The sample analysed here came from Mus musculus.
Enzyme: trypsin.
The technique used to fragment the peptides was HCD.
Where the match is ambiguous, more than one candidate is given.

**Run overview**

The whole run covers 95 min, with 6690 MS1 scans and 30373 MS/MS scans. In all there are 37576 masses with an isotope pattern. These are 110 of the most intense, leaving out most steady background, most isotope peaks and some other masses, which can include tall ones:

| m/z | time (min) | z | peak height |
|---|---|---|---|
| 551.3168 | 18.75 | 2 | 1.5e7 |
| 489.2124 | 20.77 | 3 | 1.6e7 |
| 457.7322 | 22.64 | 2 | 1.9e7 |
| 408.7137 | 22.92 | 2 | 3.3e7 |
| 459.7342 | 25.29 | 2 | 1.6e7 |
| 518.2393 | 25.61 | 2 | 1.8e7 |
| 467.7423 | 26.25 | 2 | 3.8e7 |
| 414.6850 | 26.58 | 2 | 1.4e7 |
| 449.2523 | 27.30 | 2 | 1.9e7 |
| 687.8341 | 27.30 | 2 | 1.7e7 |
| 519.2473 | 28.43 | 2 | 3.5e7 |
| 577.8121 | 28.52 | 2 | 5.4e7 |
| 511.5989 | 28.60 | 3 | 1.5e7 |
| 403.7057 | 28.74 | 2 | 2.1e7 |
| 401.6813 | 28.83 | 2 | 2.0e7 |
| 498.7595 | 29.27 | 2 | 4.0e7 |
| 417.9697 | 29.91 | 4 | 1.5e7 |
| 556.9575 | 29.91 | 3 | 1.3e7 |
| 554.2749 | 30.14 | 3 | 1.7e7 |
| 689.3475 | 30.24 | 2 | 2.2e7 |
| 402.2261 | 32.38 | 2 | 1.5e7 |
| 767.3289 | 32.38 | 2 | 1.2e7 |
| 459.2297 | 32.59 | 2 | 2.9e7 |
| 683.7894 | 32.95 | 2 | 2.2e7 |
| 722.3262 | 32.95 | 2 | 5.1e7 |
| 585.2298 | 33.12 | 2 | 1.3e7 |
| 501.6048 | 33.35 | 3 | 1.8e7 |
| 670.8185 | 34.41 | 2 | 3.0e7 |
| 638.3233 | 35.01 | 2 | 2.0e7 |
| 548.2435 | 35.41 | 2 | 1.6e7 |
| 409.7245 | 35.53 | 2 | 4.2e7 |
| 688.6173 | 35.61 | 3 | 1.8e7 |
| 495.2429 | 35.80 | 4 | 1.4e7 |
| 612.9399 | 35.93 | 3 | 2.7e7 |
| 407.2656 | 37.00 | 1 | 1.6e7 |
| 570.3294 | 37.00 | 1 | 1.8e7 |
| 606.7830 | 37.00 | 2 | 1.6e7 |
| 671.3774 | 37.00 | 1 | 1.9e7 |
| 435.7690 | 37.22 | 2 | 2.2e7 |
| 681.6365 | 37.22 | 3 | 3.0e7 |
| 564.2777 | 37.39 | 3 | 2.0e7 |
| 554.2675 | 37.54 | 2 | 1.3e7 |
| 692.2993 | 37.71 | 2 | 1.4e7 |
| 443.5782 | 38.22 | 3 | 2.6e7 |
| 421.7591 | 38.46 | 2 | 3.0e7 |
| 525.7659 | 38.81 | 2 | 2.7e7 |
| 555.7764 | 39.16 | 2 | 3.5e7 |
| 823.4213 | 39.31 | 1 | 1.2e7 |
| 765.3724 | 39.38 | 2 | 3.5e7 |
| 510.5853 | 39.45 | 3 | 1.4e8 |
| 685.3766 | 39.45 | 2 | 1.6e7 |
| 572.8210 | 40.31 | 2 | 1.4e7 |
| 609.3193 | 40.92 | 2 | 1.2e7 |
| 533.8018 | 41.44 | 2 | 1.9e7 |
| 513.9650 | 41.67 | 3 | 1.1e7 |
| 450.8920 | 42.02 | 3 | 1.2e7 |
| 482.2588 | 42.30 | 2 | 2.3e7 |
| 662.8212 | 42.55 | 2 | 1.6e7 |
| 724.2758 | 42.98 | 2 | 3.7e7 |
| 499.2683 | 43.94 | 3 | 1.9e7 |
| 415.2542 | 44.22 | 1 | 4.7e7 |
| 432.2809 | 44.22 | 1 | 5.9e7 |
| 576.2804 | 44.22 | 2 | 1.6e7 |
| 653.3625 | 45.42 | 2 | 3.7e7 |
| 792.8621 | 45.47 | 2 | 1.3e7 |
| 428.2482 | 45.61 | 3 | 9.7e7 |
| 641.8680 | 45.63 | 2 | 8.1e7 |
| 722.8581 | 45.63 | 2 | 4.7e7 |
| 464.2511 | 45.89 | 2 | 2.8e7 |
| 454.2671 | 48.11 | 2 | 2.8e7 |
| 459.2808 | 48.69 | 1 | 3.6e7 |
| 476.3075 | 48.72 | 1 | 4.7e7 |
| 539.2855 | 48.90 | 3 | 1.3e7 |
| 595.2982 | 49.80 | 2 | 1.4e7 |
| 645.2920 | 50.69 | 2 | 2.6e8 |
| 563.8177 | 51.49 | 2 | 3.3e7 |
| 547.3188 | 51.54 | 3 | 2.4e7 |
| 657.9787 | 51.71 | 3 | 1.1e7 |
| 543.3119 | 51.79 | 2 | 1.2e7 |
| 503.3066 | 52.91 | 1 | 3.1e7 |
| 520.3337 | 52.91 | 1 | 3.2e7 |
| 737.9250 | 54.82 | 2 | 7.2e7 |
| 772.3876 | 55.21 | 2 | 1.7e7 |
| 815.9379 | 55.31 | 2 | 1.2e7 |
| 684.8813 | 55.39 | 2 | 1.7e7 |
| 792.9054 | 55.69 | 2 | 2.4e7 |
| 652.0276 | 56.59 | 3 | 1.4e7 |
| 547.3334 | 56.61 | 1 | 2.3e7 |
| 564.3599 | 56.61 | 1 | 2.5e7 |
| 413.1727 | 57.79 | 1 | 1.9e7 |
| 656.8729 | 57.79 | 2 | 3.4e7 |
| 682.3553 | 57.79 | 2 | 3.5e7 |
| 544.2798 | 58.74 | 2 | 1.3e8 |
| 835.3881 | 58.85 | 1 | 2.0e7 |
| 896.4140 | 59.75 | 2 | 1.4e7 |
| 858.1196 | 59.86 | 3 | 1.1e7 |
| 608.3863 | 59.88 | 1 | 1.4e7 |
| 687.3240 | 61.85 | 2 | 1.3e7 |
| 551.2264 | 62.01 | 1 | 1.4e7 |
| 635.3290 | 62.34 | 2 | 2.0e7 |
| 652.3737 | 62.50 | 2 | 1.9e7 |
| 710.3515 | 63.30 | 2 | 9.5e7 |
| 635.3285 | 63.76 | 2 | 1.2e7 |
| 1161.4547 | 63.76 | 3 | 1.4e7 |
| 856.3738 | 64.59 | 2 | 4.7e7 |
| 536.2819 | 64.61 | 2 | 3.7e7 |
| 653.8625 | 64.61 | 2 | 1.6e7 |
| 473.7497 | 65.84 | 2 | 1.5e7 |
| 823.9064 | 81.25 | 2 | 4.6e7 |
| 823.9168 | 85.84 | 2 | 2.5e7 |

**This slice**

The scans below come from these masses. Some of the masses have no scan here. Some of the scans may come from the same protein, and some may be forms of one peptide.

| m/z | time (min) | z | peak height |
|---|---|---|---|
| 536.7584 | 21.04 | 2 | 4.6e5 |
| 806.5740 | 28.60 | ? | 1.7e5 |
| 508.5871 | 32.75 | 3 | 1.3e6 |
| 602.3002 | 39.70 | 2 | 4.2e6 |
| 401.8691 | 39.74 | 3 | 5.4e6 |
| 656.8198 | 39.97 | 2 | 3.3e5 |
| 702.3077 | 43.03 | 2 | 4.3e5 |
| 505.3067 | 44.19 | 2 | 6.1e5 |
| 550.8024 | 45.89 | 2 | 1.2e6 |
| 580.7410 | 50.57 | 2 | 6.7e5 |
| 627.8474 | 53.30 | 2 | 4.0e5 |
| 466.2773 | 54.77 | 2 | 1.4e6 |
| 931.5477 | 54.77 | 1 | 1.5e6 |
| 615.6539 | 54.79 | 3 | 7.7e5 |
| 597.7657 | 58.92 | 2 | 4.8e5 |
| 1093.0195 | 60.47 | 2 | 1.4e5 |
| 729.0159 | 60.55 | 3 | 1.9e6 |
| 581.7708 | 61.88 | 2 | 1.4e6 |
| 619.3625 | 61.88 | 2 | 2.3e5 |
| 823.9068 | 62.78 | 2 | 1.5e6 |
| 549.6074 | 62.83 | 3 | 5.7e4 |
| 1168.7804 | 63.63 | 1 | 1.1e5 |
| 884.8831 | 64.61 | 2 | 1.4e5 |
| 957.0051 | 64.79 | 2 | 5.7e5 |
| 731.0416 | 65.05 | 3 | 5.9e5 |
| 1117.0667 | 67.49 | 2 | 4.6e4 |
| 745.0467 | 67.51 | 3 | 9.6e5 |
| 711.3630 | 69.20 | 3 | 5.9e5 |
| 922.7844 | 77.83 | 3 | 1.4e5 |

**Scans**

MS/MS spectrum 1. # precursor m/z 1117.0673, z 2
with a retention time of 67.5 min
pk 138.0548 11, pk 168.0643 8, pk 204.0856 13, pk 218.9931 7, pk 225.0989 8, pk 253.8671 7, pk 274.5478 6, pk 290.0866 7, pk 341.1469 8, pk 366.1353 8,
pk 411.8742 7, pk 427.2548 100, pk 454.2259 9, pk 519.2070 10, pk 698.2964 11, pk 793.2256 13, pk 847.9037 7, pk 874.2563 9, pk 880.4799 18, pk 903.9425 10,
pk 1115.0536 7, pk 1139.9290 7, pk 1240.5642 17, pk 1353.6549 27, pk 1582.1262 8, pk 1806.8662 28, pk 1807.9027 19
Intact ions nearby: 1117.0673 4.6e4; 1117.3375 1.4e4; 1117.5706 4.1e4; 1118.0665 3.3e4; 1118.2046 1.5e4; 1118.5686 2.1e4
Rank 1: SHC[Carbamidomethyl]IAEVEKDAIPENLPPLT
Probability: 90%
Interpreted peaks: 225.0989 b2+; 341.1469 int PEN; 427.2548 y4+; 698.2964 b6+; 880.4799 y8+; 903.9425 b16++; 1240.5642 b11+; 1353.6549 b12+; 1806.8662 b16+

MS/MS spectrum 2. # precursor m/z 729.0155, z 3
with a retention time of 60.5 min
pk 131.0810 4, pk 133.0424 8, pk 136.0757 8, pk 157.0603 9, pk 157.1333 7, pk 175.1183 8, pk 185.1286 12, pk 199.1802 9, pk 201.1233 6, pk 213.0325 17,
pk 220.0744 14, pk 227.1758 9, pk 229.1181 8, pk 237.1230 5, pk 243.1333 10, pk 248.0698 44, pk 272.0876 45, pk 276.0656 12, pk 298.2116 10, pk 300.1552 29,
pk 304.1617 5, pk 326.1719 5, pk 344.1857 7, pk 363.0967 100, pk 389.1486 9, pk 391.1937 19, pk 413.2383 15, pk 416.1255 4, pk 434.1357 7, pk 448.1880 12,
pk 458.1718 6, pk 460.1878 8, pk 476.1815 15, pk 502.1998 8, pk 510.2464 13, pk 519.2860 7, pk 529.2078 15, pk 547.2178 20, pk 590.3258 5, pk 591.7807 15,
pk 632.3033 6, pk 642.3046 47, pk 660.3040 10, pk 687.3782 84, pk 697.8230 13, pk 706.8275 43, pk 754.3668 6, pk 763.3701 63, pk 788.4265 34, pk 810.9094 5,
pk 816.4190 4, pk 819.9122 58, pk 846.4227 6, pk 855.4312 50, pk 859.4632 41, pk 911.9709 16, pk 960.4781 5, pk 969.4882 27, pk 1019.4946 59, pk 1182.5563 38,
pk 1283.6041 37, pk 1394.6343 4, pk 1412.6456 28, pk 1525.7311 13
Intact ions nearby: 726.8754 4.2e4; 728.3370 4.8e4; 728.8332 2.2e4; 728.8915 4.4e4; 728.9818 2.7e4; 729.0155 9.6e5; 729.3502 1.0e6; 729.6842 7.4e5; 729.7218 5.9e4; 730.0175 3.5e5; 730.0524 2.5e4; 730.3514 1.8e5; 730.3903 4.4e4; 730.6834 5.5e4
Rank 1: SC[Carbamidomethyl]DLALLETYC[Carbamidomethyl]ATPAKSER
Probability: 99%
Interpreted peaks: 133.0424 imm(C(cam)); 136.0757 imm(Y); 157.1333 int LA-CO; 175.1183 y1+; 185.1286 int LA; 199.1802 int LL-CO; 201.1233 int DL-CO; 220.0744 a2+; 227.1758 int LL; 229.1181 int DL; 243.1333 int LE; 248.0698 b2+; 276.0656 int C[Carbamidomethyl]D; 298.2116 int LAL; 300.1552 int DLA; 304.1617 y2+; 363.0967 b3+; 389.1486 int C[Carbamidomethyl]DL; 391.1937 y3+; 413.2383 int DLAL; 448.1880 a4+; 458.1718 b4-H2O+; 460.1878 int C[Carbamidomethyl]DLA; 476.1815 b4+; 510.2464 y9++; 519.2860 y4+; 529.2078 b5-H2O+; 547.2178 b5+; 590.3258 y5+; 591.7807 y10++; 632.3033 a6+; 642.3046 y11++; 660.3040 b6+; 687.3782 y6+; 697.8230 y12-H2O++; 706.8275 y12++; 754.3668 y13-H2O++; 763.3701 y13++; 788.4265 y7+; 810.9094 y14-H2O++; 819.9122 y14++; 846.4227 y15-H2O++; 855.4312 y15++; 859.4632 y8+; 911.9709 y16++; 960.4781 y17-H2O++; 969.4882 y17++; 1019.4946 y9+; 1182.5563 y10+; 1283.6041 y11+; 1394.6343 y12-H2O+; 1412.6456 y12+; 1525.7311 y13+

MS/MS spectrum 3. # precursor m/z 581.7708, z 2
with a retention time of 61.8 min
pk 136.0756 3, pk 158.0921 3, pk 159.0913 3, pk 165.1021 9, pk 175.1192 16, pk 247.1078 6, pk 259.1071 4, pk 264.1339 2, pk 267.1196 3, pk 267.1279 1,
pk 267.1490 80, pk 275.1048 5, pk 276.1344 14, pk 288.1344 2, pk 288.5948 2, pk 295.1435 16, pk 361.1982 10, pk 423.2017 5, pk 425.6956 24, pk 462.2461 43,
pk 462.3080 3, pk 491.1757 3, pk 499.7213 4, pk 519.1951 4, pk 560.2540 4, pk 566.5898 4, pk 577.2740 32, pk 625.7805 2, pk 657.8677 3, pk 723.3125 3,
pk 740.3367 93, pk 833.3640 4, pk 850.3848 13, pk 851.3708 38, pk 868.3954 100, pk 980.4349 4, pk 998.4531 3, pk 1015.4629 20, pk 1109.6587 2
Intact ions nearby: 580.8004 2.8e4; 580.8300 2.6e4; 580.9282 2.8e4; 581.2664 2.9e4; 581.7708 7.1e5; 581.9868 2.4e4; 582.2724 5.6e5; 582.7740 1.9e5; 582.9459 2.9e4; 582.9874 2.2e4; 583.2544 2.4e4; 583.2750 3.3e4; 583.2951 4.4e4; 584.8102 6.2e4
Rank 1: FFQYDTWR
Probability: 99%
Interpreted peaks: 136.0756 imm(Y); 158.0921 y1-NH3+; 159.0913 imm(W); 175.1192 y1+; 267.1490 a2+; 276.1344 int FQ; 288.1344 int TW; 295.1435 b2+; 361.1982 y2+; 423.2017 b3+; 425.6956 y6-H2O++; 462.2461 y3+; 499.7213 y7-NH3++; 577.2740 y4+; 723.3125 y5-NH3+; 740.3367 y5+; 850.3848 y6-H2O+; 851.3708 y6-NH3+; 868.3954 y6+; 1015.4629 y7+

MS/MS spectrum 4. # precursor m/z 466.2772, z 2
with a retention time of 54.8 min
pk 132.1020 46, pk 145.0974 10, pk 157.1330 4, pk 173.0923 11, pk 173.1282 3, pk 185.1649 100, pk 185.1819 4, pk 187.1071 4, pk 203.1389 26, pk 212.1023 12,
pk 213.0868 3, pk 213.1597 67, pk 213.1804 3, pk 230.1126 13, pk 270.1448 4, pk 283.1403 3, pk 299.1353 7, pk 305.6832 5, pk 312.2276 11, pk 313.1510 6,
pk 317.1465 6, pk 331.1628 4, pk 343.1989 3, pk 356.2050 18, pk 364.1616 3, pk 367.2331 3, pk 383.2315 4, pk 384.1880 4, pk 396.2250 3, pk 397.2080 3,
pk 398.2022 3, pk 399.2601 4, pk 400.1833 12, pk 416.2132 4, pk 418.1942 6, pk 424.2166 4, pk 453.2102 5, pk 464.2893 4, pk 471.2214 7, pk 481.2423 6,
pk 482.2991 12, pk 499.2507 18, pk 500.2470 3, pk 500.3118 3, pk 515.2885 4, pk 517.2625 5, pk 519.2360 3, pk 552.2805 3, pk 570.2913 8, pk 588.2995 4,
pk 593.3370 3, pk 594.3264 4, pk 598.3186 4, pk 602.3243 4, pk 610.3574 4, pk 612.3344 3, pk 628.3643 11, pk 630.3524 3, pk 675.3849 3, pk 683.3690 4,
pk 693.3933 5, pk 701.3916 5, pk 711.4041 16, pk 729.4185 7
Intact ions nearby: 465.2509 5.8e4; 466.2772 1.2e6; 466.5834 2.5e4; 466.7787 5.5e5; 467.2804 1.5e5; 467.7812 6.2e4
Rank 1: LVVSTQTAL
Probability: 99%
Interpreted peaks: 132.1020 y1+; 145.0974 int TA-CO; 173.0923 int TA; 185.1649 a2+; 187.1071 int VS; 203.1389 y2+; 212.1023 int TQ-H2O; 213.1597 b2+; 230.1126 int TQ; 299.1353 int STQ-H2O; 312.2276 b3+; 313.1510 int TQT-H2O; 317.1465 int STQ; 331.1628 int TQT; 399.2601 b4+; 416.2132 int VSTQ; 418.1942 int STQT; 482.2991 b5-H2O+; 500.3118 b5+; 610.3574 b6-H2O+; 628.3643 b6+; 711.4041 b7-H2O+; 729.4185 b7+

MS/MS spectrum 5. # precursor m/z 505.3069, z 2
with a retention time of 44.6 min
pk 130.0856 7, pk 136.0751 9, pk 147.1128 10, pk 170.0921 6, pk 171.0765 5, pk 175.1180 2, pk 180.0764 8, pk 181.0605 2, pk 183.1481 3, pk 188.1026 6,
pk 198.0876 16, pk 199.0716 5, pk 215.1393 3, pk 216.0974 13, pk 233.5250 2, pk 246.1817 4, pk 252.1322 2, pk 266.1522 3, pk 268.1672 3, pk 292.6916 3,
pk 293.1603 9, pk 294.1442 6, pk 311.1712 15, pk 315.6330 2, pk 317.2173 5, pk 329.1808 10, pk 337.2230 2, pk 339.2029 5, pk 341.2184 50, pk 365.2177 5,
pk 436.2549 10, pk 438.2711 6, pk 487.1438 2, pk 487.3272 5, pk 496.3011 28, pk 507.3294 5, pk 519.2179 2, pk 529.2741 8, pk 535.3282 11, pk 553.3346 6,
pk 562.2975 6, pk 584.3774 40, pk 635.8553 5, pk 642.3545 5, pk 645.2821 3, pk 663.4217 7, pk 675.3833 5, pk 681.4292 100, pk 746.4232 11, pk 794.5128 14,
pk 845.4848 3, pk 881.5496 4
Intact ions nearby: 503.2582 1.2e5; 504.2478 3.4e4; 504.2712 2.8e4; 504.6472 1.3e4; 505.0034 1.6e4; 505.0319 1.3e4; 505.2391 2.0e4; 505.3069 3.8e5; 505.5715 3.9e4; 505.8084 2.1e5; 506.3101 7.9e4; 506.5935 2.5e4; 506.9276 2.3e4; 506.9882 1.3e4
Rank 1: QSLPPGLAVK
Probability: 99%
Interpreted peaks: 130.0856 y1-NH3+; 147.1128 y1+; 188.1026 a2+; 198.0876 b2-H2O+; 199.0716 b2-NH3+; 216.0974 b2+; 246.1817 y2+; 252.1322 int PPG; 268.1672 int PGL; 292.6916 y6++; 311.1712 b3-H2O+; 317.2173 y3+; 329.1808 b3+; 339.2029 int PGLA; 341.2184 y7++; 365.2177 int LPPG; 436.2549 int PPGLA; 438.2711 int PGLAV; 487.3272 y5+; 496.3011 precursor-H2O++; 562.2975 b6-H2O+; 584.3774 y6+; 675.3833 b7-H2O+; 681.4292 y7+; 746.4232 b8-H2O+; 794.5128 y8+; 845.4848 b9-H2O+; 881.5496 y9+

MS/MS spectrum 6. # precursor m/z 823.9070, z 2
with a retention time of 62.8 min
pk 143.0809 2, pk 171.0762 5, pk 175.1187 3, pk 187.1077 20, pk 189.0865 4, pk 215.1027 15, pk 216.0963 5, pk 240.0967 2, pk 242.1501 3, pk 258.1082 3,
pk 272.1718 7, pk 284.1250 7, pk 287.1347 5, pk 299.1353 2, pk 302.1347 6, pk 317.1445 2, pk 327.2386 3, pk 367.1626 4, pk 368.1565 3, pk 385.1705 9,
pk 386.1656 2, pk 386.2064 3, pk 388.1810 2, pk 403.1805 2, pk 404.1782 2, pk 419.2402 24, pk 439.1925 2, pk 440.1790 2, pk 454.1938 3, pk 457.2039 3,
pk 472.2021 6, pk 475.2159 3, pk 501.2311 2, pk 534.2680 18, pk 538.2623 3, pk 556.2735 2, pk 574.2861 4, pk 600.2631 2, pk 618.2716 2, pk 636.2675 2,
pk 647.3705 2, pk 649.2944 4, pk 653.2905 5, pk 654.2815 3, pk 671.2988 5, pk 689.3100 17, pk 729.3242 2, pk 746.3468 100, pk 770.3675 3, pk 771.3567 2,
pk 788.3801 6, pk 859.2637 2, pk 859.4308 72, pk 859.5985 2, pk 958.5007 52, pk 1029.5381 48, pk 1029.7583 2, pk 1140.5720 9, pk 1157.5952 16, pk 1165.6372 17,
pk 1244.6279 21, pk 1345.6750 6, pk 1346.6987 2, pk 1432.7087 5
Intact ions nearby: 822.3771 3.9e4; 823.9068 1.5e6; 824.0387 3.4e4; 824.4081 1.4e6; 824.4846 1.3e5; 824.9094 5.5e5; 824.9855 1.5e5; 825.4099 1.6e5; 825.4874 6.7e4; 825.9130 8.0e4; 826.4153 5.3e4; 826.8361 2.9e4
Rank 1: DVSTSQAVLPDDFPR
Probability: 99%
Interpreted peaks: 171.0762 int ST-H2O; 175.1187 y1+; 187.1077 a2+; 189.0865 int ST; 215.1027 b2+; 216.0963 int SQ; 272.1718 y2+; 284.1250 b3-H2O+; 287.1347 int SQA; 299.1353 int TSQ-H2O; 302.1347 b3+; 317.1445 int TSQ; 385.1705 b4-H2O+; 386.2064 int SQAV; 388.1810 int TSQA; 403.1805 b4+; 404.1782 int STSQ; 419.2402 y3+; 472.2021 b5-H2O+; 534.2680 y4+; 600.2631 b6-H2O+; 618.2716 b6+; 649.2944 y5+; 671.2988 b7-H2O+; 689.3100 b7+; 729.3242 y6-NH3+; 746.3468 y6+; 770.3675 b8-H2O+; 771.3567 b8-NH3+; 788.3801 b8+; 859.4308 y7+; 958.5007 y8+; 1029.5381 y9+; 1140.5720 y10-NH3+; 1157.5952 y10+; 1244.6279 y11+; 1345.6750 y12+; 1432.7087 y13+

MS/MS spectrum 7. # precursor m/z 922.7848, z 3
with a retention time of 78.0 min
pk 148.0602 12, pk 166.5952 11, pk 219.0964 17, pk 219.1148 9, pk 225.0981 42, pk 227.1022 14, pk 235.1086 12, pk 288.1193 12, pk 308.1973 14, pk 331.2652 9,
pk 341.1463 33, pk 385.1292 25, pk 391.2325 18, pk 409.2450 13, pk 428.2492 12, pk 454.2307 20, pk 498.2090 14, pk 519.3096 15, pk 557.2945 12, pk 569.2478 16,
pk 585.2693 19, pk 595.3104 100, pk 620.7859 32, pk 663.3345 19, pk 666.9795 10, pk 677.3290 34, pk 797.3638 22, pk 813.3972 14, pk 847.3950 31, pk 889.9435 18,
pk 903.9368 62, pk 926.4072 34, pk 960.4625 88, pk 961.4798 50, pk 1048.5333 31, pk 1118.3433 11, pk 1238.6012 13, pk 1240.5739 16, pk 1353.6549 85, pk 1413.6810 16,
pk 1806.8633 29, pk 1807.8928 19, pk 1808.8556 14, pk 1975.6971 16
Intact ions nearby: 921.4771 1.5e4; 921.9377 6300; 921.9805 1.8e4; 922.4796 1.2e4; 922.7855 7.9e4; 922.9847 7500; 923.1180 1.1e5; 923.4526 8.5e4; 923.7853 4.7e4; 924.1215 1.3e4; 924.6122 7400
Relative to scan 1, this peptide measures about 533.21 Da heavier. Recurring here: scan 1's b2+, b11+, b12+, b16+ and b16++. Shifted by that mass: scan 1's y4+ to 960.4625 (y9+ here), y8+ to 1413.6810 (y13+ here).
Rank 1: SHC[Carbamidomethyl]IAEVEKDAIPENLPPLTADFAE
Probability: 99%
Interpreted peaks: 148.0602 y1+; 219.0964 y2+; 219.1148 int FA; 225.0981 b2+; 227.1022 int PE; 288.1193 int TAD; 308.1973 int LPP; 341.1463 int PEN; 385.1292 b3+; 409.2450 int PPLT; 428.2492 int KDAI; 454.2307 int IPEN; 498.2090 b4+; 569.2478 b5+; 585.2693 b10++; 595.3104 int PPLTAD; 620.7859 b11++; 677.3290 b12++; 797.3638 b7+; 847.3950 b15++; 903.9368 b16++; 926.4072 b8+; 960.4625 y9+; 1048.5333 b19-H2O++; 1240.5739 b11+; 1353.6549 b12+; 1413.6810 y13+; 1806.8633 b16+

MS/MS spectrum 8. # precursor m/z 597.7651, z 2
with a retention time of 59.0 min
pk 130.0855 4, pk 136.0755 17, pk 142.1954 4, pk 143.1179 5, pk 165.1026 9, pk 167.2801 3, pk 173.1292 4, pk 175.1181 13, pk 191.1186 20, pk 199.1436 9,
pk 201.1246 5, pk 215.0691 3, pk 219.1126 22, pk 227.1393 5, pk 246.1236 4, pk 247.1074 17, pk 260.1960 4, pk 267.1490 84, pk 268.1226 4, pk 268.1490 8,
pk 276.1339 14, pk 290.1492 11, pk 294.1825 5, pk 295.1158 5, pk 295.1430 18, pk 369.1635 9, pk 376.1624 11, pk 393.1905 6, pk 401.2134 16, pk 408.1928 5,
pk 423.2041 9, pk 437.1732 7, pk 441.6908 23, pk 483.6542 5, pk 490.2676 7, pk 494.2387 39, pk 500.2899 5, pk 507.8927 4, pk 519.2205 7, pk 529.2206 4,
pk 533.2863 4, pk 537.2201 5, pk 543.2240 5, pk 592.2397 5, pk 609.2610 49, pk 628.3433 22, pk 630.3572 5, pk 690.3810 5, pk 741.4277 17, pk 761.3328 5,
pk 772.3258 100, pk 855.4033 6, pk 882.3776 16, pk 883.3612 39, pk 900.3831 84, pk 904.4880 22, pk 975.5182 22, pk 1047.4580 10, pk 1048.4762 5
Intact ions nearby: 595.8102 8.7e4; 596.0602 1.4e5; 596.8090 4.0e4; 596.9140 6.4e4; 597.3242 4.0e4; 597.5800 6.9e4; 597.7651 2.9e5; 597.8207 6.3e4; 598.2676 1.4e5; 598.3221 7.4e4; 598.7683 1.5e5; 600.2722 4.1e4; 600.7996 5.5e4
Relative to scan 3, this peptide measures about 31.99 Da heavier. Shared peaks include scan 3's b2+, b3+ and y1+. Shifted by that mass: that scan's y2+ to 393.1905, y3+ to 494.2387, y4+ to 609.2610, y5+ to 772.3258, y6+ to 900.3831.
Rank 1: FFQYDTW[Dioxidation]R
Probability: 90%
Interpreted peaks: 136.0755 imm(Y); 175.1181 y1+; 267.1490 a2+; 276.1339 int FQ; 295.1430 b2+; 376.1624 y2-NH3+; 393.1905 y2+; 423.2041 b3+; 441.6908 y6-H2O++; 494.2387 y3+; 592.2397 y4-NH3+; 609.2610 y4+; 772.3258 y5+; 882.3776 y6-H2O+; 883.3612 y6-NH3+; 900.3831 y6+; 1047.4580 y7+

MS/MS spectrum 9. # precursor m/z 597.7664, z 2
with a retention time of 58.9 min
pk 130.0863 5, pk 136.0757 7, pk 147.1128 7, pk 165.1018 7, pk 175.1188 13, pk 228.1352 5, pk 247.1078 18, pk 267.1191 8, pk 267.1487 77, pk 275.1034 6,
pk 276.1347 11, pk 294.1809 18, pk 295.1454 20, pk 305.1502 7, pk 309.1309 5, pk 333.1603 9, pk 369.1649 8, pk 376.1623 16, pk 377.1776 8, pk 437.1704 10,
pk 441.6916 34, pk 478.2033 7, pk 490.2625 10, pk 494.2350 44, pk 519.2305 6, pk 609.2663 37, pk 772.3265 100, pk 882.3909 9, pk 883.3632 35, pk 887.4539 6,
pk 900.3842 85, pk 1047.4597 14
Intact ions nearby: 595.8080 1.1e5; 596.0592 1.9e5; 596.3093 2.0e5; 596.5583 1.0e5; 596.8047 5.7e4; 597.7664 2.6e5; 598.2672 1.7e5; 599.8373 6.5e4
Same precursor as scan 8 and at about the same time. Recurring here: scan 8's b2+, y1+, y3+, y4+, y5+, y6+ and y7+.
Rank 1: FFQYDTW[Dioxidation]R
Probability: 90%
Interpreted peaks: 136.0757 imm(Y); 175.1188 y1+; 267.1487 a2+; 276.1347 int FQ; 295.1454 b2+; 376.1623 y2-NH3+; 441.6916 y6-H2O++; 494.2350 y3+; 609.2663 y4+; 772.3265 y5+; 883.3632 y6-NH3+; 900.3842 y6+; 1047.4597 y7+

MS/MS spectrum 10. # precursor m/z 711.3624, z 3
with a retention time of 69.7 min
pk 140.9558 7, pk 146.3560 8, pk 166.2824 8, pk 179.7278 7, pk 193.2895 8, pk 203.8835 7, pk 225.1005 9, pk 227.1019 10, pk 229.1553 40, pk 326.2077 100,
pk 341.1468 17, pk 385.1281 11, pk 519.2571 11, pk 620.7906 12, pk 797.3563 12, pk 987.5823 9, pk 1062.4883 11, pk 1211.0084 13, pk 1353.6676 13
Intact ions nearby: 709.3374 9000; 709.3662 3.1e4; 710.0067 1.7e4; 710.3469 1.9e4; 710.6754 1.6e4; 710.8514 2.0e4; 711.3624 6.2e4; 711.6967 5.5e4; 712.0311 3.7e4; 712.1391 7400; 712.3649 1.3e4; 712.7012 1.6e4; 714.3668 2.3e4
Compared with scan 1, this peptide measures about 101.05 Da lighter. Recurring here: scan 1's b2+ and b12+. Moved by the same mass: that scan's y4+ to 326.2077 (y3+ here).
Rank 1: SHC[Carbamidomethyl]IAEVEKDAIPENLPPL
Probability: 90%
Interpreted peaks: 225.1005 b2+; 227.1019 int PE; 229.1553 y2+; 326.2077 y3+; 341.1468 int PEN; 385.1281 b3+; 620.7906 b11++; 797.3563 b7+; 1353.6676 b12+

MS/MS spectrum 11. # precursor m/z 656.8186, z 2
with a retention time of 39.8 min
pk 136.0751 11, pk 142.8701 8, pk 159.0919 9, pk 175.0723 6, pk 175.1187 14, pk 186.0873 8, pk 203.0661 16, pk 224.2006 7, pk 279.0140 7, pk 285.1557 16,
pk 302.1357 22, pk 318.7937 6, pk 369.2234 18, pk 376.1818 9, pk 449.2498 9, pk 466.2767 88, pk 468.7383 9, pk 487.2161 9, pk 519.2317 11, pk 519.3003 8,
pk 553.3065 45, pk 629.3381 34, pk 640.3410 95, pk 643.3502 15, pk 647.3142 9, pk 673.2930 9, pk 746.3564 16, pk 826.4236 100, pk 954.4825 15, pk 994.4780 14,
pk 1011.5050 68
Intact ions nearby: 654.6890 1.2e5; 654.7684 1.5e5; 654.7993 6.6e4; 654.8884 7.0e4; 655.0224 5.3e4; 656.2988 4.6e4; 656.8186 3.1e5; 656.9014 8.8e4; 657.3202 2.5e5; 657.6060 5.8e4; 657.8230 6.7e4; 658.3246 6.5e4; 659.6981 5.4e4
Rank 1: SDVGQWSSPPPR
Probability: 99%
Interpreted peaks: 159.0919 imm(W); 175.0723 a2+; 175.1187 y1+; 186.0873 int GQ; 203.0661 b2+; 285.1557 int VGQ; 302.1357 b3+; 369.2234 y3+; 449.2498 y4-NH3+; 466.2767 y4+; 468.7383 y8-H2O++; 487.2161 b5+; 553.3065 y5+; 640.3410 y6+; 673.2930 b6+; 826.4236 y7+; 954.4825 y8+; 994.4780 y9-NH3+; 1011.5050 y9+

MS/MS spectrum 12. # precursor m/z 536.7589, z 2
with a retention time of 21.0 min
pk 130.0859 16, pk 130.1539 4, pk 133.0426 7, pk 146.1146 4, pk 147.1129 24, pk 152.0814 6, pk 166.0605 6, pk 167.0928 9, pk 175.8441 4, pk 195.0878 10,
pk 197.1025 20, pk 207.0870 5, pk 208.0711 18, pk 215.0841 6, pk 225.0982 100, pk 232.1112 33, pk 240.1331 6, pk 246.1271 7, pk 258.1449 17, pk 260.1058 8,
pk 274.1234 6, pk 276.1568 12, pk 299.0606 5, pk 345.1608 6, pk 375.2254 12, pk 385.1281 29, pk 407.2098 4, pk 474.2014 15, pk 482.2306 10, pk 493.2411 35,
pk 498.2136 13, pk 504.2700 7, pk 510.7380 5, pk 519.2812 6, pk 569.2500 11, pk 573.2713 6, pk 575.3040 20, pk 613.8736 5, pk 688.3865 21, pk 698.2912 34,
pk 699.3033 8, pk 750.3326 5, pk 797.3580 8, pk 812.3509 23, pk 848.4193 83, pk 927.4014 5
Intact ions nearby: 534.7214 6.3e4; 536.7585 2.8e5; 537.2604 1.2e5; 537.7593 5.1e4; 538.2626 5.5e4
Relative to scan 10, the neutral mass is about 1059.56 Da lighter. Shared peaks include that scan's b2+, b3+ and b7+.
Rank 1: SHC[Carbamidomethyl]IAEVEK
Probability: 99%
Interpreted peaks: 130.0859 y1-NH3+; 133.0426 imm(C(cam)); 147.1129 y1+; 197.1025 a2+; 207.0870 b2-H2O+; 225.0982 b2+; 246.1271 int C[Carbamidomethyl]I-CO; 258.1449 y2-H2O+; 274.1234 int C[Carbamidomethyl]I; 276.1568 y2+; 345.1608 int C[Carbamidomethyl]IA; 375.2254 y3+; 385.1281 b3+; 474.2014 int C[Carbamidomethyl]IAE; 493.2411 y8++; 498.2136 b4+; 504.2700 y4+; 569.2500 b5+; 575.3040 y5+; 688.3865 y6+; 698.2912 b6+; 797.3580 b7+; 848.4193 y7+

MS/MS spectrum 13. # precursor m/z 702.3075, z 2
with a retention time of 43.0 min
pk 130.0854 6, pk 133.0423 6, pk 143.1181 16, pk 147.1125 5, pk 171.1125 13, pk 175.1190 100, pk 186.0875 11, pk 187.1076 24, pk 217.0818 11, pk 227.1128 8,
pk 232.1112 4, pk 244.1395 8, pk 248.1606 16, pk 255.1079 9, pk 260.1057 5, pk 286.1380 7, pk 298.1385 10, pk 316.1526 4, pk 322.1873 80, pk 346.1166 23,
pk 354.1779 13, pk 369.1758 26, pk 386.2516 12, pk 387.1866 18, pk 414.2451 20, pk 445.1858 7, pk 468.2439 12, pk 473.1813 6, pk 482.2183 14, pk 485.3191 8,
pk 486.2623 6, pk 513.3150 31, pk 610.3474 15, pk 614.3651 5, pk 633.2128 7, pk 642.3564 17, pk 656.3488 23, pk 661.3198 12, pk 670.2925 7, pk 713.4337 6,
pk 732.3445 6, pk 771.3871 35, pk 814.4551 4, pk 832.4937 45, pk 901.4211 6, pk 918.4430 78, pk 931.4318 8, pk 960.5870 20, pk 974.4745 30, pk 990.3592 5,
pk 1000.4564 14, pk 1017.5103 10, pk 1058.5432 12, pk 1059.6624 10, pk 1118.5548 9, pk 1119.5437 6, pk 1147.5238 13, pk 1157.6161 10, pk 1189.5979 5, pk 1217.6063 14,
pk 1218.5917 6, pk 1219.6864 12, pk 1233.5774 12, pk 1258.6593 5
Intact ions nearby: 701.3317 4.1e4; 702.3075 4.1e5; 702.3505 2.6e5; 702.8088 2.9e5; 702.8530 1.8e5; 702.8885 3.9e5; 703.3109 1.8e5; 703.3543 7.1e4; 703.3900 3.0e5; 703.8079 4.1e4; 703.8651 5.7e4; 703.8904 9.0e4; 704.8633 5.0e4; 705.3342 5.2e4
Rank 1: SRGIVEEC[Carbamidomethyl]C[Trioxidation]FR
Probability: 90%
Interpreted peaks: 133.0423 imm(C(cam)); 175.1190 y1+; 227.1128 b2-NH3+; 244.1395 b2+; 322.1873 y2+; 386.2516 a4+; 414.2451 b4+; 473.1813 y3+; 485.3191 a5+; 513.3150 b5+; 614.3651 a6+; 633.2128 y4+; 642.3564 b6+; 931.4318 b8+; 990.3592 y7+

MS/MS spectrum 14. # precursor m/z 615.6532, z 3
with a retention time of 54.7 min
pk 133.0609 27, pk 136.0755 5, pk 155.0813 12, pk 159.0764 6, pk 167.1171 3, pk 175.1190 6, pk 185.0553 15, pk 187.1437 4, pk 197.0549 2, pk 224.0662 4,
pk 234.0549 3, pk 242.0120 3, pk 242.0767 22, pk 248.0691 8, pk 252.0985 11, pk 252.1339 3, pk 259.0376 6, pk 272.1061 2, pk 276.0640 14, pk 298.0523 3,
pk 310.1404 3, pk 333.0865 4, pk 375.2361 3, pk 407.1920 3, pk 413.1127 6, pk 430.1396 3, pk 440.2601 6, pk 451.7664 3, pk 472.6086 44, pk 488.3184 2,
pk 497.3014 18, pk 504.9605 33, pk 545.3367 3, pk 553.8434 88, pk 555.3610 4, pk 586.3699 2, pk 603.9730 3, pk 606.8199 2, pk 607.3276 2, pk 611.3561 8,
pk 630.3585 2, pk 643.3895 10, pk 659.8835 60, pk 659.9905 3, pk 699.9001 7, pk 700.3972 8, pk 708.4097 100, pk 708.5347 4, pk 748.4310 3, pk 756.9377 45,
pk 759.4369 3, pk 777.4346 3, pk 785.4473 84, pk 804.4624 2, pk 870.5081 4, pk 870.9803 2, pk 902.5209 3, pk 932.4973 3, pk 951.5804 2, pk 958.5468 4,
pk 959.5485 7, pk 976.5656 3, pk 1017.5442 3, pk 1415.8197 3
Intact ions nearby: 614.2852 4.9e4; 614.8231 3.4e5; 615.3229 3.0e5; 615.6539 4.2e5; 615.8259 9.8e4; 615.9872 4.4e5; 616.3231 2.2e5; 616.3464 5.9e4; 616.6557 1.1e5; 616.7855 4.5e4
Rank 1: DC[Carbamidomethyl]GPPPDIPNARPILGR
Probability: 99%
Interpreted peaks: 155.0813 int GP; 175.1190 y1+; 248.0691 a2+; 252.1339 int GPP; 276.0640 b2+; 310.1404 int PPD; 333.0865 b3+; 407.1920 int PPPD; 430.1396 b4+; 440.2601 y8-NH3++; 497.3014 y9++; 504.9605 y14+++; 553.8434 y10++; 555.3610 y5+; 611.3561 y11++; 659.8835 y12++; 699.9001 y13-NH3++; 700.3972 y13-NH3++ 13C; 708.4097 y13++; 756.9377 y14++; 785.4473 y15++; 976.5656 y9-NH3+; 1415.8197 y13+

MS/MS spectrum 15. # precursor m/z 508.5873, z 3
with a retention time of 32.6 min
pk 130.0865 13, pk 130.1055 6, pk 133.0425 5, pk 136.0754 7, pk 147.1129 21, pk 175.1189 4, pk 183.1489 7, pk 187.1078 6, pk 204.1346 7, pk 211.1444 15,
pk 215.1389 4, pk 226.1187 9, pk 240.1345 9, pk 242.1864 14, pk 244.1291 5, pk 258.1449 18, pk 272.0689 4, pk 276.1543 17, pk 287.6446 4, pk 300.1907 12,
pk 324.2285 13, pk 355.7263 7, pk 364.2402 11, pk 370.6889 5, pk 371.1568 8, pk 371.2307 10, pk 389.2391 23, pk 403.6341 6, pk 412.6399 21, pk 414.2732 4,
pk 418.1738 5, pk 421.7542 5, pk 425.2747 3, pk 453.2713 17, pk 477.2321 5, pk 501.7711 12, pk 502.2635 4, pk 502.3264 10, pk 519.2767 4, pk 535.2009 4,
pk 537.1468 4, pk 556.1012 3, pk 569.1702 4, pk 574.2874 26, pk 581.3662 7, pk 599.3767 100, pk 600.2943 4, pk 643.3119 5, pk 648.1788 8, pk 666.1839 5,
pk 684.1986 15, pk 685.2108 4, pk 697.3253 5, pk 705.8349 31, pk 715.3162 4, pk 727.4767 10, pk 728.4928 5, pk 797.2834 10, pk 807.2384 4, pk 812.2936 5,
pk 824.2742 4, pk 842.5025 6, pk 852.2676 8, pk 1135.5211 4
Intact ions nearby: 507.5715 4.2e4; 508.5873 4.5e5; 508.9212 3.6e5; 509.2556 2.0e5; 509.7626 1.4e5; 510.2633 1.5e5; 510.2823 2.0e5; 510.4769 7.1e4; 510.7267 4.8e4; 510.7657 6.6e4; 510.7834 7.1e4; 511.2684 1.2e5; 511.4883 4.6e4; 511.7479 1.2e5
Rank 1: LKEC[Carbamidomethyl]C[Trioxidation]DKPLLEK
Probability: 90%
Interpreted peaks: 130.0865 y1-NH3+; 133.0425 imm(C(cam)); 147.1129 y1+; 183.1489 int PL-CO; 211.1444 int PL; 242.1864 b2+; 244.1291 int DK; 258.1449 y2-H2O+; 276.1543 y2+; 300.1907 y5++; 324.2285 int PLL; 355.7263 y6-NH3++; 364.2402 y6++; 371.2307 b3+; 389.2391 y3+; 418.1738 int KEC[Carbamidomethyl]; 421.7542 y7++; 453.2713 int PLLE; 502.3264 y4+; 556.1012 int EC[Carbamidomethyl]C[Trioxidation]D; 569.1702 int KEC[Carbamidomethyl]C[Trioxidation]; 581.3662 y5-H2O+; 599.3767 y5+; 697.3253 y11-NH3++; 705.8349 y11++; 727.4767 y6+; 797.2834 b6+; 842.5025 y7+; 1135.5211 b9+

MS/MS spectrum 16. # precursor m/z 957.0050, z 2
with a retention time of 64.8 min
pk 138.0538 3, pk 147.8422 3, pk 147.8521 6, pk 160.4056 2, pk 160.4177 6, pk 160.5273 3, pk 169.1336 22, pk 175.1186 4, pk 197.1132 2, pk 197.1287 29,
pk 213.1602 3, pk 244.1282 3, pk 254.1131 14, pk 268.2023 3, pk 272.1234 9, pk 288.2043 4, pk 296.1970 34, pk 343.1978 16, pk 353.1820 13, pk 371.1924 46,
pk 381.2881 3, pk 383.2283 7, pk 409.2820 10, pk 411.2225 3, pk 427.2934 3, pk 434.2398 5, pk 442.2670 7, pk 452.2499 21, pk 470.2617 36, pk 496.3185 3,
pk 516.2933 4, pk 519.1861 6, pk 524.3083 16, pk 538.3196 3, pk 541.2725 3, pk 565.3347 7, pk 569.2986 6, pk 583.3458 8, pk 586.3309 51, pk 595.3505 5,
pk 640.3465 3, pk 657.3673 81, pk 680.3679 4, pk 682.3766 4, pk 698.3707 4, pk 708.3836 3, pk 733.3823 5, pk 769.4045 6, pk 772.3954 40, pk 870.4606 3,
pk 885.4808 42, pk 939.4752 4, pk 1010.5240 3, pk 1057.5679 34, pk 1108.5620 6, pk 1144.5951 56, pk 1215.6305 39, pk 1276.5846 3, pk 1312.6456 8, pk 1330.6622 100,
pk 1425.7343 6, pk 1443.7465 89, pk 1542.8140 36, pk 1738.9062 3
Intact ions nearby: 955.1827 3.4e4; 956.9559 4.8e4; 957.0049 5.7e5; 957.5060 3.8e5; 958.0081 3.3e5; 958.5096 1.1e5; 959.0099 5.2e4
Rank 1: unknown

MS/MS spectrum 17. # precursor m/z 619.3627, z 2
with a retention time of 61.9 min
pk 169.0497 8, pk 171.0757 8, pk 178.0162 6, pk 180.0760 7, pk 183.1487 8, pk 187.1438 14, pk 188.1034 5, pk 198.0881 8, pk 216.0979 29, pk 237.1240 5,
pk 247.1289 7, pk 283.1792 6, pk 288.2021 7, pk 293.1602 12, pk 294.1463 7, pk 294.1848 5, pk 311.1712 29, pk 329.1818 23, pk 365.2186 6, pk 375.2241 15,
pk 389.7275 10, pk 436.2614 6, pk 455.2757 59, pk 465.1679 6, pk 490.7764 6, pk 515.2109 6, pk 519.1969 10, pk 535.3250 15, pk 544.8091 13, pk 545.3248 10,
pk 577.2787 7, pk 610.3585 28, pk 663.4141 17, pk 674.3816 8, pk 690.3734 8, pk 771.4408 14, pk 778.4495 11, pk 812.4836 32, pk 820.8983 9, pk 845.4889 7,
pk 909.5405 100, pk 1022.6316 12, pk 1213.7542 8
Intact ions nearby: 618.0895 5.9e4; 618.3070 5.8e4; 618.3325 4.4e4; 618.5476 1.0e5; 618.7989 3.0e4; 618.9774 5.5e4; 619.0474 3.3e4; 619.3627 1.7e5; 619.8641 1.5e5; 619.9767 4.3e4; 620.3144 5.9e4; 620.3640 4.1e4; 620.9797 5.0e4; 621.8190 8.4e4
Compared with scan 5, this peptide measures about 228.11 Da heavier. Shared peaks include scan 5's b2+ and b3+. Shifted by that mass, divided by the ion's charge: that scan's y1+ to 375.2241 (y3+ here), y3+ to 545.3248 (y5+ here), y6+ to 812.4836 (y8+ here), y7+ to 909.5405 (y9+ here), y7++ to 455.2757 (y9++ here).
Rank 1: QSLPPGLAVKDL
Probability: 99%
Interpreted peaks: 188.1034 a2+; 198.0881 b2-H2O+; 216.0979 b2+; 247.1289 y2+; 311.1712 b3-H2O+; 329.1818 b3+; 365.2186 int LPPG; 375.2241 y3+; 455.2757 y9++; 535.3250 int PPGLAV; 544.8091 b11-H2O++; 545.3248 y5+; 610.3585 precursor-H2O++; 812.4836 y8+; 845.4889 b9-H2O+; 909.5405 y9+; 1022.6316 y10+

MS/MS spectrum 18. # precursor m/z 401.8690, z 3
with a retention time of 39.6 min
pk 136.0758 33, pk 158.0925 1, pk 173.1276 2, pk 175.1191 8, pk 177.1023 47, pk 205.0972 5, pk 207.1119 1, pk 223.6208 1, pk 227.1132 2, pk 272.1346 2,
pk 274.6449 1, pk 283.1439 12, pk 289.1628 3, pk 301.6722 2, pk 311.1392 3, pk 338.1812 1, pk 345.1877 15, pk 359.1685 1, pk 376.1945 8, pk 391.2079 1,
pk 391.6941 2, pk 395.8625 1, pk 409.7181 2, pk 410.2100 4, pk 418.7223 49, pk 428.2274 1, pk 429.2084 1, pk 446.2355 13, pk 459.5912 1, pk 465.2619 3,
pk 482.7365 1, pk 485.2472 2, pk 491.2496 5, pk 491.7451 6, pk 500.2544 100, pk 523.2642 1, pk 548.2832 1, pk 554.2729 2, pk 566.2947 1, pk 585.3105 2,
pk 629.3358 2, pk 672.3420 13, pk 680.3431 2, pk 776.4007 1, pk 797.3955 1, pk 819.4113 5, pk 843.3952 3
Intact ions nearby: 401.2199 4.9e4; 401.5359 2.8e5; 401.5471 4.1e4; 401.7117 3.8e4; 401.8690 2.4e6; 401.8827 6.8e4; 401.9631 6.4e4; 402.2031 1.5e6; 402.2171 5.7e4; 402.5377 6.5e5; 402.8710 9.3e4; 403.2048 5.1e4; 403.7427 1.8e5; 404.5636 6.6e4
Rank 1: GFYFSRPSSR
Probability: 99%
Interpreted peaks: 136.0758 imm(Y); 158.0925 y1-NH3+; 175.1191 y1+; 177.1023 a2+; 205.0972 b2+; 223.6208 y4++; 283.1439 int FY-CO; 301.6722 y5++; 311.1392 int FY; 345.1877 y6++; 391.2079 int FSR; 395.8625 precursor-H2O+++; 409.7181 y7-H2O++; 410.2100 y7-NH3++; 418.7223 y7++; 428.2274 y4-H2O+; 429.2084 y4-NH3+; 446.2355 y4+; 491.2496 y8-H2O++; 491.7451 y8-NH3++; 500.2544 y8++; 554.2729 int YFSR; 585.3105 y5-NH3+; 672.3420 y6-NH3+; 819.4113 y7-NH3+

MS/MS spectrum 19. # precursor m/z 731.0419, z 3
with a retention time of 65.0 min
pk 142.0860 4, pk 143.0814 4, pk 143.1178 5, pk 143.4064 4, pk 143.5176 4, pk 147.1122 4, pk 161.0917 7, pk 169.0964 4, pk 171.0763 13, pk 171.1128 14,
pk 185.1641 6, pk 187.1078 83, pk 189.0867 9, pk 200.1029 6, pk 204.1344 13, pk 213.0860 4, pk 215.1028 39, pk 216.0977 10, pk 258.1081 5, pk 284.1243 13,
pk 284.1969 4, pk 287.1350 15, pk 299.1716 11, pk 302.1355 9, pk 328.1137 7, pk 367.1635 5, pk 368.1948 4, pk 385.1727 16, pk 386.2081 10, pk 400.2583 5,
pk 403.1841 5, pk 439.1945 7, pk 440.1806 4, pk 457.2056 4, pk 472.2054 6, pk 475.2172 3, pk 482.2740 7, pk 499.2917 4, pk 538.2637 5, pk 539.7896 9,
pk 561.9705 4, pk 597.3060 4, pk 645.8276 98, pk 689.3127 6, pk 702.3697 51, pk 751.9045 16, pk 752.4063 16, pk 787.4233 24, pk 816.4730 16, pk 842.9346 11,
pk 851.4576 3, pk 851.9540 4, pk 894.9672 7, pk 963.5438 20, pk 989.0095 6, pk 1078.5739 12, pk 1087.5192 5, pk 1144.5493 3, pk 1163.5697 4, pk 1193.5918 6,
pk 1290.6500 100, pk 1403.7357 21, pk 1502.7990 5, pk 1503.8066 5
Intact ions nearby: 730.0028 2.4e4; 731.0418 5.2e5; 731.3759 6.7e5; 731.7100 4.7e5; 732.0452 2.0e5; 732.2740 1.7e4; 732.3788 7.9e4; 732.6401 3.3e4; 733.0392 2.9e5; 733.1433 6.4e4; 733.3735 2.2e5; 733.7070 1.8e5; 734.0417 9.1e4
Compared with scan 6, this peptide measures about 544.30 Da heavier. The peaks in common include that scan's b2+, b3+, b4+ and b7+. Shifted by that mass: scan 6's y2+ to 816.4730 (y7+ here), y3+ to 963.5438 (y8+ here), y4+ to 1078.5739 (y9+ here), y5+ to 1193.5918 (y10+ here), y6+ to 1290.6500 (y11+ here).
Rank 1: DVSTSQAVLPDDFPRYPVGK
Probability: 99%
Interpreted peaks: 143.1178 int AV-CO; 147.1122 y1+; 161.0917 int ST-CO; 171.0763 int ST-H2O; 171.1128 int AV; 187.1078 a2+; 189.0867 int ST; 200.1029 int QA; 204.1344 y2+; 213.0860 int PD; 215.1028 b2+; 216.0977 int SQ; 284.1243 b3-H2O+; 284.1969 int AVL; 287.1350 int SQA; 299.1716 int QAV; 302.1355 b3+; 328.1137 int PDD; 385.1727 b4-H2O+; 400.2583 y4+; 403.1841 b4+; 472.2054 b5-H2O+; 482.2740 y8++; 539.7896 y9++; 597.3060 y10++; 645.8276 y11++; 689.3127 b7+; 702.3697 y12++; 751.9045 y13++; 752.4063 y13++ 13C; 787.4233 y14++; 816.4730 y7+; 842.9346 y15-NH3++; 851.4576 y15++; 851.9540 y15++ 13C; 894.9672 y16++; 963.5438 y8+; 989.0095 y18++; 1078.5739 y9+; 1193.5918 y10+; 1290.6500 y11+; 1403.7357 y12+; 1502.7990 y13+; 1503.8066 y13+ 13C

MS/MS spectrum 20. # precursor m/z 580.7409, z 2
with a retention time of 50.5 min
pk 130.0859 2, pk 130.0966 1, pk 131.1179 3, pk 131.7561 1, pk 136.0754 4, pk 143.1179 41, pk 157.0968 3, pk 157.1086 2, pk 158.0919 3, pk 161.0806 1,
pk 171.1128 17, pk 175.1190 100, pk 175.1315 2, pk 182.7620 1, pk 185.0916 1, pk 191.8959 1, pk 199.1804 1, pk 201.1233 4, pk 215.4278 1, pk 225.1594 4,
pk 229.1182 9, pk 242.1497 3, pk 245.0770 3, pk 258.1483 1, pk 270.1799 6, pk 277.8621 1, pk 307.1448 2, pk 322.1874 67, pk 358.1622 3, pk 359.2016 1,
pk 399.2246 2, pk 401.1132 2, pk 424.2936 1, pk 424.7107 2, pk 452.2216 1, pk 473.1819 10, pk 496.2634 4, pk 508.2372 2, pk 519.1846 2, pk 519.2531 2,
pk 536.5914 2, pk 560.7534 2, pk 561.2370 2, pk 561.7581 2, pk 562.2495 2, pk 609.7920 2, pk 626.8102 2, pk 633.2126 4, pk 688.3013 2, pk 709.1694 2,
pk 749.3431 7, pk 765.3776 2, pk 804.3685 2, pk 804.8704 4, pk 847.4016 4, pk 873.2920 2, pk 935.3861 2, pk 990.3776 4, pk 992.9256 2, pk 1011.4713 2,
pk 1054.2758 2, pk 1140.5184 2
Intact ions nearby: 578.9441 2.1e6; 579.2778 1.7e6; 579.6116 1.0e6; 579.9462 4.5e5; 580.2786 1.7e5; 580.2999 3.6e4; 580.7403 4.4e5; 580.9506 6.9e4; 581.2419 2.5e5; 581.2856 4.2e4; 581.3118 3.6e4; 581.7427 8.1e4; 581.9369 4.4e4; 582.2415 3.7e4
Relative to scan 13, the neutral mass is about 243.13 Da lighter. Shared peaks include that scan's y1+, y2+, y3+ and y4+. Moved by the same mass: that scan's b4+ to 171.1128 (b2+ here), b5+ to 270.1799 (b3+ here), b6+ to 399.2246 (b4+ here), b8+ to 688.3013 (b6+ here).
Rank 1: GIVEEC[Carbamidomethyl]C[Trioxidation]FR
Probability: 90%
Interpreted peaks: 143.1179 a2+; 157.1086 y1-H2O+; 158.0919 y1-NH3+; 171.1128 b2+; 175.1190 y1+; 201.1233 int VE-CO; 229.1182 int VE; 270.1799 b3+; 322.1874 y2+; 358.1622 int VEE; 399.2246 b4+; 473.1819 y3+; 633.2126 y4+; 688.3013 b6+; 873.2920 y6-H2O+

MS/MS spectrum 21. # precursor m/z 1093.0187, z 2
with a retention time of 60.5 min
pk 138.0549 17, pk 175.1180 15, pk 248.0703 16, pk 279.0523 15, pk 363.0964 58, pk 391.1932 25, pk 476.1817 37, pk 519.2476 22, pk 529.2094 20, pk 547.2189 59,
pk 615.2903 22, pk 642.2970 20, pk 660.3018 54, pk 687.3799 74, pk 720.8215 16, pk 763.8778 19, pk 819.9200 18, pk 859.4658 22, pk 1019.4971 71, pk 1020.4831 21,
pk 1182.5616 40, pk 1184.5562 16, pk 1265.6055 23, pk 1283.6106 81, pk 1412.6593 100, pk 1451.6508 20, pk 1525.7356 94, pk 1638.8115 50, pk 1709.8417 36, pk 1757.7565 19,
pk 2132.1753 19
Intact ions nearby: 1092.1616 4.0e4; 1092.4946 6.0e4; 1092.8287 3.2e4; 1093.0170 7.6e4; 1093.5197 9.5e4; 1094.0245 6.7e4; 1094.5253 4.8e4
The same neutral mass as scan 2, in a different charge state and at about the same time. Shared peaks include that scan's y8+, y9+, y10+, y11+, y11++, y12+, y13+ and y14++.
Rank 1: SC[Carbamidomethyl]DLALLETYC[Carbamidomethyl]ATPAKSER
Probability: 99%
Interpreted peaks: 175.1180 y1+; 248.0703 b2+; 363.0964 b3+; 391.1932 y3+; 476.1817 b4+; 529.2094 b5-H2O+; 547.2189 b5+; 642.2970 y11++; 660.3018 b6+; 687.3799 y6+; 819.9200 y14++; 859.4658 y8+; 1019.4971 y9+; 1182.5616 y10+; 1265.6055 y11-H2O+; 1283.6106 y11+; 1412.6593 y12+; 1525.7356 y13+; 1638.8115 y14+; 1709.8417 y15+

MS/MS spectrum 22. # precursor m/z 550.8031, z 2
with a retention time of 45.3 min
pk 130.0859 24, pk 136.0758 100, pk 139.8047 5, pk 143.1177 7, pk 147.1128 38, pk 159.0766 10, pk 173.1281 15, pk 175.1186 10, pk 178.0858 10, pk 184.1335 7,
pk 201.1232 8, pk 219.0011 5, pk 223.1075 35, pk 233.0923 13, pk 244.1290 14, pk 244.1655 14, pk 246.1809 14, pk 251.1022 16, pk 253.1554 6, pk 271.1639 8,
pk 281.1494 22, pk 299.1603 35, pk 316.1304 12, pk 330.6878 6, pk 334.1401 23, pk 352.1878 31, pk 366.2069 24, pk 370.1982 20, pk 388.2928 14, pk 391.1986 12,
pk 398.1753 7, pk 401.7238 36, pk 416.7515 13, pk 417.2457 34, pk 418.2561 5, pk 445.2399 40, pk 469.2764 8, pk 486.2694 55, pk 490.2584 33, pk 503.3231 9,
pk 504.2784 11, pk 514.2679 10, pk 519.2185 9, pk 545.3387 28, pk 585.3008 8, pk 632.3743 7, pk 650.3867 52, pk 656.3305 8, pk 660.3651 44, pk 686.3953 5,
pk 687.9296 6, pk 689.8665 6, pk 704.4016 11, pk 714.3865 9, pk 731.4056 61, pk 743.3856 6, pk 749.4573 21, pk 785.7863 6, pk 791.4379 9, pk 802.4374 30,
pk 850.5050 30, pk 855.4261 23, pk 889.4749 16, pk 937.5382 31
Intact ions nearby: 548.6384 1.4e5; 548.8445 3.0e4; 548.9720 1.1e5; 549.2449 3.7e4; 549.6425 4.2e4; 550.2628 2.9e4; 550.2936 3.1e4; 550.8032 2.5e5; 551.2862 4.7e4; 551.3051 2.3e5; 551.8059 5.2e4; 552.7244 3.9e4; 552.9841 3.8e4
Rank 1: YSTVFDKLK
Probability: 99%
Interpreted peaks: 130.0859 y1-NH3+; 136.0758 imm(Y); 147.1128 y1+; 223.1075 a2+; 233.0923 b2-H2O+; 251.1022 b2+; 334.1401 b3-H2O+; 388.2928 y3+; 391.1986 int FDK; 416.7515 y7-H2O++; 417.2457 y7-NH3++; 469.2764 y8++; 503.3231 y4+; 632.3743 y5-H2O+; 650.3867 y5+; 749.4573 y6+; 850.5050 y7+; 937.5382 y8+

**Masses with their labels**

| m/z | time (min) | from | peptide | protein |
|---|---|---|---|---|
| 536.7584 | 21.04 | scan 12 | SHC[Carbamidomethyl]IAEVEK | ALB of Bos taurus, a contaminant |
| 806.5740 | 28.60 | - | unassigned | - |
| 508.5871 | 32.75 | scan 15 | LKEC[Carbamidomethyl]C[Trioxidation]DKPLLEK | ALB of Bos taurus, a contaminant |
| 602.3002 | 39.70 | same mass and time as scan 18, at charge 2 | GFYFSRPSSR | Igf2 |
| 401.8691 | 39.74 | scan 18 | GFYFSRPSSR | Igf2 |
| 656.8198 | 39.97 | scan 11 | SDVGQWSSPPPR | Cd55 |
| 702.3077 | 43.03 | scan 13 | SRGIVEEC[Carbamidomethyl]C[Trioxidation]FR | Igf2 |
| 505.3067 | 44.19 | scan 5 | QSLPPGLAVK | Rpl38 |
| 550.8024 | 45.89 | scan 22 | YSTVFDKLK | ALB of Bos taurus, a contaminant |
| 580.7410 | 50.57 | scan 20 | GIVEEC[Carbamidomethyl]C[Trioxidation]FR | Igf2 |
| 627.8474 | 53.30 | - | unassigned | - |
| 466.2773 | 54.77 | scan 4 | LVVSTQTAL | ALB of Bos taurus, a contaminant |
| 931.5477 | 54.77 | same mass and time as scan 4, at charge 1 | LVVSTQTAL | ALB of Bos taurus, a contaminant |
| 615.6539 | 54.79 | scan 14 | DC[Carbamidomethyl]GPPPDIPNARPILGR | Cd55 (or a close relative) |
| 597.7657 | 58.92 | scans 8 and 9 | FFQYDTW[Dioxidation]R | Igf2 |
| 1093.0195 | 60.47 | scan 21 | SC[Carbamidomethyl]DLALLETYC[Carbamidomethyl]ATPAKSER | Igf2 |
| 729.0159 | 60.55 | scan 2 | SC[Carbamidomethyl]DLALLETYC[Carbamidomethyl]ATPAKSER | Igf2 |
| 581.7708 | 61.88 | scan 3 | FFQYDTWR | Igf2 |
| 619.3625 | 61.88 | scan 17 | QSLPPGLAVKDL | Rpl38 |
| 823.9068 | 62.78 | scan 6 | DVSTSQAVLPDDFPR | Igf2 |
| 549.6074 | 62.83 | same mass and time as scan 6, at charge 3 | DVSTSQAVLPDDFPR | Igf2 |
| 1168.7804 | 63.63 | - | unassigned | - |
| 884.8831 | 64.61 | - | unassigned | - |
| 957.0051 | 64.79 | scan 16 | unassigned | - |
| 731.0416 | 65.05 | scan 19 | DVSTSQAVLPDDFPRYPVGK | Igf2 |
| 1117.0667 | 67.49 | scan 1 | SHC[Carbamidomethyl]IAEVEKDAIPENLPPLT | ALB of Bos taurus, a contaminant |
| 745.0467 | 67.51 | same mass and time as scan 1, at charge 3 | SHC[Carbamidomethyl]IAEVEKDAIPENLPPLT | ALB of Bos taurus, a contaminant |
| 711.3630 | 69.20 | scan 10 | SHC[Carbamidomethyl]IAEVEKDAIPENLPPL | ALB of Bos taurus, a contaminant |
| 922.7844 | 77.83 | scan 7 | SHC[Carbamidomethyl]IAEVEKDAIPENLPPLTADFAE | ALB of Bos taurus, a contaminant |

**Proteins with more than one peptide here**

- Scans 1, 4, 7, 10, 12, 15 and 22: 7 peptides of Albumin (ALB, P02769, Bos taurus), a common contaminant. These scans cover residues 298-334, 393-401 and 598-606 of its 607 residues.
- Scans 2, 3, 6, 8, 9, 13, 18, 19, 20 and 21: 7 peptides of Insulin-like growth factor 2 (Igf2, P09535). These scans cover residues 49-58 and 63-120 of its 180 residues.
- Scans 5 and 17: 2 peptides of Large ribosomal subunit protein eL38 (Rpl38, Q9JJI8). These scans cover residues 58-69 of its 70 residues.
- Scans 11 and 14: 2 peptides of Complement decay-accelerating factor, GPI-anchored (Cd55, Q61475). These scans cover residues 35-51 and 272-283 of its 390 residues. 1 of the peptides could also come from a close relative.